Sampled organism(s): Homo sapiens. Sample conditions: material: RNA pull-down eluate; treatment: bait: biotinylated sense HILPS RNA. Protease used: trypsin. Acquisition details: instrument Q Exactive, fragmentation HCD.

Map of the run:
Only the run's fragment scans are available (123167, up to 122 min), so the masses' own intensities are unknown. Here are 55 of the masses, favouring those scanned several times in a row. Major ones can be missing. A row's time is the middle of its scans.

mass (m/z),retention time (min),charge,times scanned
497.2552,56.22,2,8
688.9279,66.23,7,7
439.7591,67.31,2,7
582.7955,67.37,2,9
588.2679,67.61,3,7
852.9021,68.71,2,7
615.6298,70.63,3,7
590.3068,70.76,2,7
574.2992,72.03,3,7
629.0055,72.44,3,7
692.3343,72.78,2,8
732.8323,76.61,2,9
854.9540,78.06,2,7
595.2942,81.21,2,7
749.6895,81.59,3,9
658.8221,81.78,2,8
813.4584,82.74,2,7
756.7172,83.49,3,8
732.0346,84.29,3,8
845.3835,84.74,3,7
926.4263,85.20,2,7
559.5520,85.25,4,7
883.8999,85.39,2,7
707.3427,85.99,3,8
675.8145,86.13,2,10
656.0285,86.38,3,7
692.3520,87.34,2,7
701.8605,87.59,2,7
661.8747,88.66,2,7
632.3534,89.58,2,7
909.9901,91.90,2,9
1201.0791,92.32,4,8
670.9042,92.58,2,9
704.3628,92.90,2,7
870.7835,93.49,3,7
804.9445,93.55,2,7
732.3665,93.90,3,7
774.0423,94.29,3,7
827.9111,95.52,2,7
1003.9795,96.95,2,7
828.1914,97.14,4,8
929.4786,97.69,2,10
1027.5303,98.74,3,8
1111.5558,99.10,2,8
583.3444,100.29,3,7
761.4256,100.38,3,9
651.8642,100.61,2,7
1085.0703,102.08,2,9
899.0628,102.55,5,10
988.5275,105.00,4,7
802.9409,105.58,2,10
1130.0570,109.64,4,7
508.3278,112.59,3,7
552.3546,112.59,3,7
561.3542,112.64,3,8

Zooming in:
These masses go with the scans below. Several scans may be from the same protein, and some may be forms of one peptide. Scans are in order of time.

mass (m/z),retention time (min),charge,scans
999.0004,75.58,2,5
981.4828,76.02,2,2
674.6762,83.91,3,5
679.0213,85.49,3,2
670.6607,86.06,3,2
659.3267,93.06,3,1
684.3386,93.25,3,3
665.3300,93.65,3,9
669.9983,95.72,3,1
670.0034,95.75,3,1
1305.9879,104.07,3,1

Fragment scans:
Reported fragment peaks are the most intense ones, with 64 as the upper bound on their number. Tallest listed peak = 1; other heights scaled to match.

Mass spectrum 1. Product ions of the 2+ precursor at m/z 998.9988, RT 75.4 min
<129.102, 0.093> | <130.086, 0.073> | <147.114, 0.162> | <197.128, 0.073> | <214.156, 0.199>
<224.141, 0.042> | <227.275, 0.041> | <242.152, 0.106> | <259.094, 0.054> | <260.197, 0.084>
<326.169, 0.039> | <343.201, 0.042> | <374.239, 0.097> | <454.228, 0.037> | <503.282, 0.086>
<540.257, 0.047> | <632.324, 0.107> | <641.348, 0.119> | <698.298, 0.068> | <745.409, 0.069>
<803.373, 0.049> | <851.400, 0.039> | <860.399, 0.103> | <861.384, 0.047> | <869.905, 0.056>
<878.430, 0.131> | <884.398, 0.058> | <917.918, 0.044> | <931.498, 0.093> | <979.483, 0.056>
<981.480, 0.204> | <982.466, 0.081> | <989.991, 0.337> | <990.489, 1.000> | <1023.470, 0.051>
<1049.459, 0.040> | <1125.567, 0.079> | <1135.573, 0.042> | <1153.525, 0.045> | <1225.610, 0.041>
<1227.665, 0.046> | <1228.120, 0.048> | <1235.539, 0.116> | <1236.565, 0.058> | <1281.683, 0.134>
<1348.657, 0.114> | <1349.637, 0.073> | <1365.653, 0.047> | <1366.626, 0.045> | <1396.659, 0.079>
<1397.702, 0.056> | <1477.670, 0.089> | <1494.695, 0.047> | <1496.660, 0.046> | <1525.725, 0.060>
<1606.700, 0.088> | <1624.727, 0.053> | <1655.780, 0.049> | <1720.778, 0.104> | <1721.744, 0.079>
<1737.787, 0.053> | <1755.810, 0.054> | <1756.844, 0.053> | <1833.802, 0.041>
Best hit: QLTEEDGVH[Carbamidomethyl]SVIEENIK (fair, 70%)
Protein: Acetyl-CoA carboxylase 1 (ACACA, Q13085), if the peptide is right
Peak annotations:
ion	m/z
y1	147.114
y2	260.197
y3	374.239
y4	503.282
y5	632.324
y6	745.409
y8	931.498
y11	1281.683
y11 2+	641.348
y13	1525.725
y15	1755.810
y15 2+	878.430
b2	242.152
b3	343.201
b10	1153.525
b12	1365.653
b13	1494.695
b15	1737.787
y1-H2O	129.102
y1-NH3	130.086
y15-NH3 2+	869.905
b2-H2O	224.141
b3-NH3	326.169
b4-H2O	454.228
b6-H2O	698.298
b9-NH3	1049.459
b11-NH3	1235.539
b12-NH3	1348.657
b13-NH3	1477.670
b14-NH3	1606.700
b14-H2O 2+	803.373
b15-NH3	1720.778
b15-H2O 2+	860.399
a2	214.156
prec-H2O 2+	989.991
prec-NH3 2+	990.489
int(EE)	259.094

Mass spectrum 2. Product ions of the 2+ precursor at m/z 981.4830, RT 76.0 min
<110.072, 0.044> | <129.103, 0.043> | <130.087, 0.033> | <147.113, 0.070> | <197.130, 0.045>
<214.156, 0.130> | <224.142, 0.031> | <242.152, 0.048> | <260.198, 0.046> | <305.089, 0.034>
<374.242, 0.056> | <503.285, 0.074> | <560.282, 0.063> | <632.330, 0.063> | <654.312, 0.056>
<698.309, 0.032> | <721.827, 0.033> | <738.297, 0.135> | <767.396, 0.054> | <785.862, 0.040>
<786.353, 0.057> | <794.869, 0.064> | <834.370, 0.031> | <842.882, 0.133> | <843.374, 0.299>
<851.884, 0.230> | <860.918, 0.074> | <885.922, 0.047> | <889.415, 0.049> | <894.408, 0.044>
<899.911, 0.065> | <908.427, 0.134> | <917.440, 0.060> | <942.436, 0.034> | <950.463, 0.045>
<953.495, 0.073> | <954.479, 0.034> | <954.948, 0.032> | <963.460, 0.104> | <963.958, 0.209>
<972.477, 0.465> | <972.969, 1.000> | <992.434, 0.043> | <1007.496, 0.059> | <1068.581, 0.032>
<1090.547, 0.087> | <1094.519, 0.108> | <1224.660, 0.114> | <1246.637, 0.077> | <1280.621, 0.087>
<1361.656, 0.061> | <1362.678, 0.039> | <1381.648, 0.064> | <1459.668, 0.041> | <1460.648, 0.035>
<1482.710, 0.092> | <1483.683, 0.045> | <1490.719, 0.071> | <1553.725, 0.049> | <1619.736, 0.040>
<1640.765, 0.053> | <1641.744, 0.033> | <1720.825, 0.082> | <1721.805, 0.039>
Best hit: QLTEEDGVHSVIEENIK and a sodium ion in place of a proton (+21.982 Da), position not fixed by the fragments (good, 90%)
Protein: Acetyl-CoA carboxylase 1 (ACACA, Q13085)
Peak annotations:
ion	m/z
y1	147.113
y2	260.198
y3	374.242
y4	503.285
y5	632.330
y9	1068.581
y11	1224.660
y12	1361.656
y13	1490.719
y14	1619.736
y15	1720.825
y15 2+	860.918
y16 2+	917.440
b2	242.152
b6	738.297
b13	1459.668
b14 2+	794.869
b15 2+	851.884
b16 2+	908.427
y1-H2O	129.103
y1-NH3	130.087
b2-H2O	224.142
b13-NH3 2+	721.827
b14-H2O 2+	785.862
b14-NH3 2+	786.353
b15-H2O 2+	842.882
b15-NH3 2+	843.374
b16-NH3 2+	899.911
a2	214.156
prec-H2O 2+	972.477
prec-NH3 2+	972.969
Imm-H	110.072

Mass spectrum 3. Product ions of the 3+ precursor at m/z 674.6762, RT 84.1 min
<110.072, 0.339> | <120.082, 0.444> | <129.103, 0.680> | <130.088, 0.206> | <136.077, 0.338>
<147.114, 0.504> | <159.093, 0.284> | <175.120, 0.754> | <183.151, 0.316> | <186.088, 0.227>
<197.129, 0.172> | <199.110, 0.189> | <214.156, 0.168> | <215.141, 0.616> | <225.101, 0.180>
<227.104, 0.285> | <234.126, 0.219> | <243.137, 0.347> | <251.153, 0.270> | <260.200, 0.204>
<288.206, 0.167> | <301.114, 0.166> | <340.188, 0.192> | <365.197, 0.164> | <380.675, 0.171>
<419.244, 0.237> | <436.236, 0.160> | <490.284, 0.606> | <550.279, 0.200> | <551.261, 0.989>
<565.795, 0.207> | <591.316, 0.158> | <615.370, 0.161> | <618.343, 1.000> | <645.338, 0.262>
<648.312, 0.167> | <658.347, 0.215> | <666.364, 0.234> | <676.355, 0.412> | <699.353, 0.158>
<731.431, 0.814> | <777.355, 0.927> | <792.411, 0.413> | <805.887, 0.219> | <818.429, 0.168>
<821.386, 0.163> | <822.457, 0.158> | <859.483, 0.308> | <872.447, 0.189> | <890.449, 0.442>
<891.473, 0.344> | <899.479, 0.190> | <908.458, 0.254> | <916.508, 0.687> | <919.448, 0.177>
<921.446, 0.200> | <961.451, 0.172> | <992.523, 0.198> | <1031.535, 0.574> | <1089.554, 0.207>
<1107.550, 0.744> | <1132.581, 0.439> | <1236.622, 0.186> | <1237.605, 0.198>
Best hit: IHNAN[Deamidated]PELTDGQIQAMLR (good, 95%)
Protein: Acetyl-CoA carboxylase 1 (ACACA, Q13085)
Peak annotations:
ion	m/z
y1	175.120
y2	288.206
y3	419.244
y4	490.284
y5	618.343
y6	731.431
y7	859.483
y8	916.508
y9	1031.535
y10	1132.581
b2	251.153
b3	365.197
b4	436.236
b5	551.261
b6	648.312
b7	777.355
b8	890.449
y8-NH3	899.479
b7-NH3 2+	380.675
b8-H2O	872.447
int(NA)	186.088
int(LT-H2O)	197.129
int(PE-CO)	199.110
int(LT)	215.141
int(PE)	227.104
int(EL)	243.137
int(NAN[Deamidated])	301.114
int(PEL)	340.188
Imm-H	110.072

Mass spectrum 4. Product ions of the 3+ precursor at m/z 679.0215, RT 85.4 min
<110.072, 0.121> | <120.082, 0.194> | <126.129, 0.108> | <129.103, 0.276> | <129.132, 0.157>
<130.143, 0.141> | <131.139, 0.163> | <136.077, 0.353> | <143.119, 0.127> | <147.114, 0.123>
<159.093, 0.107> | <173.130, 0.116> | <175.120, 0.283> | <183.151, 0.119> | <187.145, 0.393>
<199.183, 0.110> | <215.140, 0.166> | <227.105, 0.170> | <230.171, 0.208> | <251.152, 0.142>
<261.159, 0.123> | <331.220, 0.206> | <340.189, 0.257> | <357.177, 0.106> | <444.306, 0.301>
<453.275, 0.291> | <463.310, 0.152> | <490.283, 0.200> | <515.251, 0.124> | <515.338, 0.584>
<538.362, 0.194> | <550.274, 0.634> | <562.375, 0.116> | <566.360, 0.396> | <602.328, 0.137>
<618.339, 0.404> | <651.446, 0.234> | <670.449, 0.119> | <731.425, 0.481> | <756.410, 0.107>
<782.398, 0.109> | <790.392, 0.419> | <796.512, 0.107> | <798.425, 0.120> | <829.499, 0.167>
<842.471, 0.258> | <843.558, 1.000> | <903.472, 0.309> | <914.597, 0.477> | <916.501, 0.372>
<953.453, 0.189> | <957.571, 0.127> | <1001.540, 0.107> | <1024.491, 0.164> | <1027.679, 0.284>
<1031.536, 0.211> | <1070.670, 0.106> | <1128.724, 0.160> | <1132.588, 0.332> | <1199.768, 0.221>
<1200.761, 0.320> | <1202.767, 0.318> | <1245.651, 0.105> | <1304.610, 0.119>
Against scan 3, this peptide measures about 13.04 Da heavier. The peaks in common include scan 3's b2, y1, y4, y5, y6, y8, y9 and y10. Moved by the same mass: that scan's b7 to 790.392, b8 to 903.472.
Best hit: IHNANPE[Methyl]LTDGQIQAMLR (good, 90%)
Protein: Acetyl-CoA carboxylase 1 (ACACA, Q13085)
Peak annotations:
ion	m/z
y1	175.120
y4	490.283
y5	618.339
y6	731.425
y8	916.501
y9	1031.536
y10	1132.588
y11	1245.651
b2	251.152
b5	550.274
b7	790.392
b8	903.472
b12	1304.610
y7-NH3	842.471
Imm-H	110.072

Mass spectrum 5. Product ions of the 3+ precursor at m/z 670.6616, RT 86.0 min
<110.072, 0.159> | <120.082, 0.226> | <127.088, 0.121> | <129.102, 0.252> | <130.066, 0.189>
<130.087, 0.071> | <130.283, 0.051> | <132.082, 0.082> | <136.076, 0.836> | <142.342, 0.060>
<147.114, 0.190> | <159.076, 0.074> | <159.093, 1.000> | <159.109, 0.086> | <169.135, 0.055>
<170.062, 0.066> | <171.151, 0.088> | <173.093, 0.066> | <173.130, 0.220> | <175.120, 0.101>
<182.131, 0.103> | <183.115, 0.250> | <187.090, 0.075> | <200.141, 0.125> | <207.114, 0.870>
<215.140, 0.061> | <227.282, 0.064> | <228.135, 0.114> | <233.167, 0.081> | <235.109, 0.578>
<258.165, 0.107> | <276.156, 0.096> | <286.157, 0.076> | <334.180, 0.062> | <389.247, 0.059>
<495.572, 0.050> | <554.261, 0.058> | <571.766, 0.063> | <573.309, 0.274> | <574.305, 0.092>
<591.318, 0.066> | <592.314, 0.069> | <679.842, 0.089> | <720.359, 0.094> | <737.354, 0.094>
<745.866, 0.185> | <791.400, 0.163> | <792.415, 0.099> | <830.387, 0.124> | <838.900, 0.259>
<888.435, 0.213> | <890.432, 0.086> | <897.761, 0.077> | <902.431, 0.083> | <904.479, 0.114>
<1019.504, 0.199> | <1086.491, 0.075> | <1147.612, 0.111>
Best hit: AYVWDNNKDLAEW[Oxidation]LEK (good, 90%)
Protein: Acetyl-CoA carboxylase 1 (ACACA, Q13085)
Peak annotations:
ion	m/z
y1	147.114
y2	276.156
y3	389.247
y4	591.318
y5	720.359
y6	791.400
y7	904.479
y8	1019.504
y9	1147.612
y9 2+	574.305
y12 2+	745.866
y13 2+	838.900
y14 2+	888.435
b2	235.109
b3	334.180
y1-H2O	129.102
y1-NH3	130.087
y2-NH3 2+	130.066
y4-H2O	573.309
y11-NH3 2+	679.842
y12-NH3 2+	737.354
y13-NH3 2+	830.387
a2	207.114
int(VW)	286.157
Imm-Y	136.076
Imm-W	159.093

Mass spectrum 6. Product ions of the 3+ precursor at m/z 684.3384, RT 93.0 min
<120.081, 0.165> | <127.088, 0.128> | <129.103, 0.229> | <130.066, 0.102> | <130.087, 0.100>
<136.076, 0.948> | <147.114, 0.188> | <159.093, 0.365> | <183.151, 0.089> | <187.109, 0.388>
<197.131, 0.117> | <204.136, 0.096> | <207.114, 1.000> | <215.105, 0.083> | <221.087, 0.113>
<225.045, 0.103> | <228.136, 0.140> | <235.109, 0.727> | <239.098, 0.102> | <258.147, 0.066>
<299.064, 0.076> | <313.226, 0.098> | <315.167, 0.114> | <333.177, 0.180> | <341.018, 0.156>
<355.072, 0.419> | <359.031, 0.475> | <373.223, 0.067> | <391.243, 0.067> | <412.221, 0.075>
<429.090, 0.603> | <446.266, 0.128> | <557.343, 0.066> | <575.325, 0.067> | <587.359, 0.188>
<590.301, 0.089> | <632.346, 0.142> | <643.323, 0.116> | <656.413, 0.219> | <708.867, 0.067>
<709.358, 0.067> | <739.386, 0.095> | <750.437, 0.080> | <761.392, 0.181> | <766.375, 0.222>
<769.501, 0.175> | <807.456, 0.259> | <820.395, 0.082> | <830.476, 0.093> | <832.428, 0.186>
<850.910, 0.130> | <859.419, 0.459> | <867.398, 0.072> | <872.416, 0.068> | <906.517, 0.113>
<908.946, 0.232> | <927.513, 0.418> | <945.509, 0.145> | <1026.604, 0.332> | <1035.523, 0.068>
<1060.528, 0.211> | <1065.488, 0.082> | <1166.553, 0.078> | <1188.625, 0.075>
Relative to scan 5, the neutral mass is about 41.03 Da heavier. Recurring here: scan 5's b2 and y1. Shifted by that mass: that scan's y4 to 632.346, y5 to 761.392, y6 to 832.428, y7 to 945.509, y8 to 1060.528.
Best hit: AYVWDNNKDLAEWLE[Carbamidomethyl]K (fair, 75%)
Protein: Acetyl-CoA carboxylase 1 (ACACA, Q13085), if the peptide is right
Peak annotations:
ion	m/z
y1	147.114
y2	333.177
y3	446.266
y4	632.346
y5	761.392
y6	832.428
y7	945.509
y8	1060.528
y9	1188.625
y11 2+	708.867
y12 2+	766.375
y13 2+	859.419
y14 2+	908.946
b2	235.109
y1-H2O	129.103
y1-NH3	130.087
y2-H2O	315.167
y7-H2O	927.513
y10-NH3 2+	643.323
b14-H2O 2+	850.910
a2	207.114
Imm-Y	136.076
Imm-W	159.093

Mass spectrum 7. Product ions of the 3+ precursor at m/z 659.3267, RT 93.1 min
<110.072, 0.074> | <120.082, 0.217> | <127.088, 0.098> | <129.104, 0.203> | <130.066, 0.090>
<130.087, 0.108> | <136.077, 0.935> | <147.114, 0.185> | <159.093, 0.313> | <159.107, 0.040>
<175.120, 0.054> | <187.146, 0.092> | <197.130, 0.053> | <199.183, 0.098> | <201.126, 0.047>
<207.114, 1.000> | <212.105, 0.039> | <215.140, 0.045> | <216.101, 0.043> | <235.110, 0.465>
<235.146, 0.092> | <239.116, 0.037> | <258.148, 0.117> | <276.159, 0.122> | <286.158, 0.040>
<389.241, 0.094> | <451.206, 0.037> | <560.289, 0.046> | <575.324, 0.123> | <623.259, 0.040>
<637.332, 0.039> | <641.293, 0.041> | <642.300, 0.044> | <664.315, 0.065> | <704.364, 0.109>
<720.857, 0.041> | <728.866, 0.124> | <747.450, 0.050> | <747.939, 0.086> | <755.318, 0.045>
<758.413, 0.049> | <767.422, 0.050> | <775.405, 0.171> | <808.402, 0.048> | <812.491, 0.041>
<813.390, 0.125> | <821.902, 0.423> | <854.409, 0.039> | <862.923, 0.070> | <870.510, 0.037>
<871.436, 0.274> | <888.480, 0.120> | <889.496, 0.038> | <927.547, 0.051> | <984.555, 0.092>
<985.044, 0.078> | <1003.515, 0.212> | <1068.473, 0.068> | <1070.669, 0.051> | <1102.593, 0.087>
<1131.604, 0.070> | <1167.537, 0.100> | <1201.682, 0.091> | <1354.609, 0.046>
Compared with scan 5, this peptide measures about 34.00 Da lighter. Recurring here: that scan's b2, y1, y2 and y3. Moved by the same mass, divided by the ion's charge: that scan's y12 2+ to 728.866, y13 2+ to 821.902, y14 2+ to 871.436.
Best hit: AYVWD[Dehydrated]NNKDLAEWLEK (good, 85%)
Protein: Acetyl-CoA carboxylase 1 (ACACA, Q13085)
Peak annotations:
ion	m/z
y1	147.114
y2	276.159
y3	389.241
y4	575.324
y5	704.364
y6	775.405
y7	888.480
y8	1003.515
y9	1131.604
y12 2+	728.866
y13 2+	821.902
y14 2+	871.436
b2	235.110
y1-H2O	129.104
y1-NH3	130.087
y2-H2O	258.148
y2-NH3 2+	130.066
y13-NH3 2+	813.390
y14-NH3 2+	862.923
a2	207.114
int(VW)	286.158
Imm-Y	136.077
Imm-W	159.093

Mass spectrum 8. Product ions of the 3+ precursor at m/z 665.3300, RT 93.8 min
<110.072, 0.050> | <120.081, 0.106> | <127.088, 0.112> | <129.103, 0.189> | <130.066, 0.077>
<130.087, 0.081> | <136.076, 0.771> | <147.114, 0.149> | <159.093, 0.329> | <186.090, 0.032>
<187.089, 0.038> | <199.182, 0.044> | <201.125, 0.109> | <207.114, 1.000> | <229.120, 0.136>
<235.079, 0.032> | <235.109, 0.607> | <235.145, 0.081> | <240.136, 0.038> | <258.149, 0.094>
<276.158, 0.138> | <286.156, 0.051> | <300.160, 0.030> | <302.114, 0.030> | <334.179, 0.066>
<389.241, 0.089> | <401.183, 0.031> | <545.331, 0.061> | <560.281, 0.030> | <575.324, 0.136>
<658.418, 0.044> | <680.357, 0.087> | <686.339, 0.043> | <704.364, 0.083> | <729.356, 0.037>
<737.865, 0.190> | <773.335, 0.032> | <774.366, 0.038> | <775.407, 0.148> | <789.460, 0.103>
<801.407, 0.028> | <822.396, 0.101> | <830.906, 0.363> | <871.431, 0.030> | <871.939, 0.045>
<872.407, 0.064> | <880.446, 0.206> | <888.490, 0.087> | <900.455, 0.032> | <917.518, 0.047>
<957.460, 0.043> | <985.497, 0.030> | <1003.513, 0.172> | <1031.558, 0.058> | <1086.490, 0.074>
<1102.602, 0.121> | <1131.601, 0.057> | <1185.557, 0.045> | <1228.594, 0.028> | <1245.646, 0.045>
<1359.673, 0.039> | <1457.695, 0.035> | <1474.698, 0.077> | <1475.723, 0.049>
Compared with scan 5, this peptide measures about 15.99 Da lighter. Shared peaks include scan 5's b2, b3, y1, y2 and y3. Shifted by that mass: that scan's y4 to 575.324, y5 to 704.364, y6 to 775.407, y7 to 888.490, y8 to 1003.513.
Best hit: AYVWDNNKDLAEWLEK (firm, 99%)
Protein: Acetyl-CoA carboxylase 1 (ACACA, Q13085)
Peak annotations:
ion	m/z
y1	147.114
y2	276.158
y3	389.241
y4	575.324
y5	704.364
y6	775.407
y7	888.490
y8	1003.513
y9	1131.601
y10	1245.646
y11	1359.673
y11 2+	680.357
y12	1474.698
y12 2+	737.865
y13 2+	830.906
y14 2+	880.446
b2	235.109
b3	334.179
y1-H2O	129.103
y1-NH3	130.087
y2-H2O	258.149
y2-NH3 2+	130.066
y5-H2O	686.339
y8-H2O	985.497
y12-NH3	1457.695
y12-NH3 2+	729.356
y13-NH3 2+	822.396
y14-H2O 2+	871.431
y14-NH3 2+	871.939
a2	207.114
int(DL-CO)	201.125
int(DL)	229.120
int(VW)	286.156
int(WD)	302.114
int(VWD)	401.183
Imm-Y	136.076
Imm-W	159.093

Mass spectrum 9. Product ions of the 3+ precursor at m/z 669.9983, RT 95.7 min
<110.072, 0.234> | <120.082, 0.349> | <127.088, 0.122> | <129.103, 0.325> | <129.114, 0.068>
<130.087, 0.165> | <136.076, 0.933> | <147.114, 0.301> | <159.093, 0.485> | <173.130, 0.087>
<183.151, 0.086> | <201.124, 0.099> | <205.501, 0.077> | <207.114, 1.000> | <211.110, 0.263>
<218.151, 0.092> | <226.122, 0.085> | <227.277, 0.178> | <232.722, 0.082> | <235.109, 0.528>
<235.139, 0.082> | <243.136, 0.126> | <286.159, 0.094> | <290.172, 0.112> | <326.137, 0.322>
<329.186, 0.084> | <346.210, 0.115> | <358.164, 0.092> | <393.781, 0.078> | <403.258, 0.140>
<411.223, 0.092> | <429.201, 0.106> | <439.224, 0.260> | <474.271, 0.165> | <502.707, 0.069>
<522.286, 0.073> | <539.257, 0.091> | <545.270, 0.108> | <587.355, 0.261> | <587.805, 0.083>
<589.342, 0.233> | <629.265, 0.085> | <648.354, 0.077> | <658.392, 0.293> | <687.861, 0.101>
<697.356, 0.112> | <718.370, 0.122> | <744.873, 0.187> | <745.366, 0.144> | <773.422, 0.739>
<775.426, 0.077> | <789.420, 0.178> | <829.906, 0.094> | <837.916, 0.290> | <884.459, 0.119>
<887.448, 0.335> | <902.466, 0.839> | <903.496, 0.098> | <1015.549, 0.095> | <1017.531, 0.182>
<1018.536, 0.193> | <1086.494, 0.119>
Against scan 8, the neutral mass is about 14.00 Da heavier. Recurring here: scan 8's b2 and y1. Shifted by that mass, divided by the ion's charge: that scan's y4 to 589.342, y6 to 789.420, y8 to 1017.531, y12 2+ to 744.873, y13 2+ to 837.916.
Best hit: AYVWDNNKDLAEWLE[Methyl]K (good, 90%)
Protein: Acetyl-CoA carboxylase 1 (ACACA, Q13085)
Peak annotations:
ion	m/z
y1	147.114
y2	290.172
y3	403.258
y4	589.342
y6	789.420
y8	1017.531
y12 2+	744.873
y13 2+	837.916
y14 2+	887.448
b2	235.109
y1-H2O	129.103
y1-NH3	130.087
a2	207.114
int(VW)	286.159
int(DLAE)	429.201
Imm-Y	136.076
Imm-W	159.093
y8 isotope	1018.536

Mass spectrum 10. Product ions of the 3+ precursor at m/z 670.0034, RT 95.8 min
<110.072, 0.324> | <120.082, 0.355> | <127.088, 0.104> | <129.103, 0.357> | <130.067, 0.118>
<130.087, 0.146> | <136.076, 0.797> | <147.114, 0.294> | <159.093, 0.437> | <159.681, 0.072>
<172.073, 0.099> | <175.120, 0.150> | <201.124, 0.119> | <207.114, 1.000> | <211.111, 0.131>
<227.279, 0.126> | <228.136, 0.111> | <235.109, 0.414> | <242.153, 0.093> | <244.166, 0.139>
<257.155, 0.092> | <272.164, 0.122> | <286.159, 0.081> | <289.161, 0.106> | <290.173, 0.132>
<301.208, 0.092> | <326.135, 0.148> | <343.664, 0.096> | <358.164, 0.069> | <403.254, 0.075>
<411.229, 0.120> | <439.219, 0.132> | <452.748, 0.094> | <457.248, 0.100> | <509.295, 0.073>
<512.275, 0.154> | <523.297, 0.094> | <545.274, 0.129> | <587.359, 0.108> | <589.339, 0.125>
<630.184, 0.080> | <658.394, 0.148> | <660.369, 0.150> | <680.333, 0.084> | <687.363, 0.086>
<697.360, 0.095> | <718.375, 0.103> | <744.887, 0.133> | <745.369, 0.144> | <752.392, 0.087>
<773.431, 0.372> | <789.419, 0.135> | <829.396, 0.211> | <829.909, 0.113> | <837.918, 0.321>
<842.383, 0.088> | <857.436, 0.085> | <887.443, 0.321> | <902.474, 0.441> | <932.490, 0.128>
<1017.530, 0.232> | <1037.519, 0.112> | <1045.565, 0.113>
Same precursor as scan 9 and at about the same time. Recurring here: scan 9's y1, y2, y3, y4, y6, y8, y13 2+ and y14 2+.
Best hit: AYVWDNNKDLAEWLE[Methyl]K (good, 90%)
Protein: Acetyl-CoA carboxylase 1 (ACACA, Q13085)
Peak annotations:
ion	m/z
y1	147.114
y2	290.173
y3	403.254
y4	589.339
y5	718.375
y6	789.419
y8	1017.530
y11 2+	687.363
y13 2+	837.918
y14 2+	887.443
b2	235.109
y1-H2O	129.103
y1-NH3	130.087
y2-H2O	272.164
y13-NH3 2+	829.396
a2	207.114
int(VW)	286.159
Imm-Y	136.076
Imm-W	159.093

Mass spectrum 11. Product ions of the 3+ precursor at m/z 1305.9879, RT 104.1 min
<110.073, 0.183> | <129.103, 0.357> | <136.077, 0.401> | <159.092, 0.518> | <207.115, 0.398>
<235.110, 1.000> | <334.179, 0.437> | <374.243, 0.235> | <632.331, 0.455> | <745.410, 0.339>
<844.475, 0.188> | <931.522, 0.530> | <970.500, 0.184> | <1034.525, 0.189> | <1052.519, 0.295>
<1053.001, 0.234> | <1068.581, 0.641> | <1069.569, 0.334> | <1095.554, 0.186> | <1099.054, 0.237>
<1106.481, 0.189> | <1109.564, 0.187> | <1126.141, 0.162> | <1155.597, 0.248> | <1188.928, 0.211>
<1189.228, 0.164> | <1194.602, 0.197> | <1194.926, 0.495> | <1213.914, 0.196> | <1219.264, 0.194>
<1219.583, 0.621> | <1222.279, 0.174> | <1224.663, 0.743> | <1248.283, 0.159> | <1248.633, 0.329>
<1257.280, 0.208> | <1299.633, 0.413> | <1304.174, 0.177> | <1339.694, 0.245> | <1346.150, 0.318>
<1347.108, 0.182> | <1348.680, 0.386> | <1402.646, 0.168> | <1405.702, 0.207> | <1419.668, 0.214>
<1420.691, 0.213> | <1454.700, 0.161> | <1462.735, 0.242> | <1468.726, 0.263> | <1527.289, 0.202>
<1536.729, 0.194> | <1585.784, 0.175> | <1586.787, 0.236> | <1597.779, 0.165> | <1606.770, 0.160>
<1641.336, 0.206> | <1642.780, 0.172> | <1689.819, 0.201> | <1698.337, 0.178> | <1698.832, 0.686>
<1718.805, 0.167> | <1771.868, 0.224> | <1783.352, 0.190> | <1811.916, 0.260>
Best hit: AYVWDNNKDLAEWLEKQLTEEDGVHSVIEENIK as its M+1 isotope (firm, 99%)
Protein: Acetyl-CoA carboxylase 1 (ACACA, Q13085)
Peak annotations:
ion	m/z
y3	374.243
y5	632.331
y6	745.410
y7	844.475
y8	931.522
y9	1068.581
y11	1224.663
y12	1339.694
y13	1468.726
y14	1597.779
y15	1698.832
y16	1811.916
y17 2+	970.500
y18 2+	1034.525
y19 2+	1099.054
y20 2+	1155.597
y21 2+	1248.633
y23 2+	1348.680
y25 2+	1462.735
y29 2+	1698.337
b2	235.110
b3	334.179
b9	1106.481
b10	1219.583
b12	1419.668
b14	1718.805
b17 2+	1052.519
b22 2+	1346.150
b27 2+	1585.784
y1-H2O	129.103
y22-H2O 2+	1304.174
y29-NH3 2+	1689.819
b12-NH3	1402.646
a2	207.115
prec-H2O 3+	1299.633
Imm-H	110.073
Imm-Y	136.077
Imm-W	159.092

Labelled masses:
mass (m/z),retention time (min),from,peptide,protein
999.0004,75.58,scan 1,QLTEEDGVH[Carbamidomethyl]SVIEENIK (uncertain),"ACACA, if the peptide is right"
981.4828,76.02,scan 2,QLTEEDGVHSVIEENIK with a sodium ion in place of a proton (+21.982 Da); the site is not settled,ACACA
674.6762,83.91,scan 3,IHNAN[Deamidated]PELTDGQIQAMLR,ACACA
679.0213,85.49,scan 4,IHNANPE[Methyl]LTDGQIQAMLR,ACACA
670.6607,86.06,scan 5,AYVWDNNKDLAEW[Oxidation]LEK,ACACA
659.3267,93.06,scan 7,AYVWD[Dehydrated]NNKDLAEWLEK,ACACA
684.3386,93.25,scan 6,AYVWDNNKDLAEWLE[Carbamidomethyl]K (uncertain),"ACACA, if the peptide is right"
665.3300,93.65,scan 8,AYVWDNNKDLAEWLEK,ACACA
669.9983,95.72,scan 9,AYVWDNNKDLAEWLE[Methyl]K,ACACA
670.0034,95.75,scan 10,AYVWDNNKDLAEWLE[Methyl]K,ACACA
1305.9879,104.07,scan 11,AYVWDNNKDLAEWLEKQLTEEDGVHSVIEENIK as its M+1 isotope,ACACA

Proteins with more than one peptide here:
- Scans 2, 3, 4, 5, 7, 8, 9, 10 and 11: 4 peptides of Acetyl-CoA carboxylase 1 (ACACA, Q13085). These scans cover residues 2232-2249 and 2261-2293 of its 2346 residues. Scans 1 and 6 may belong here too.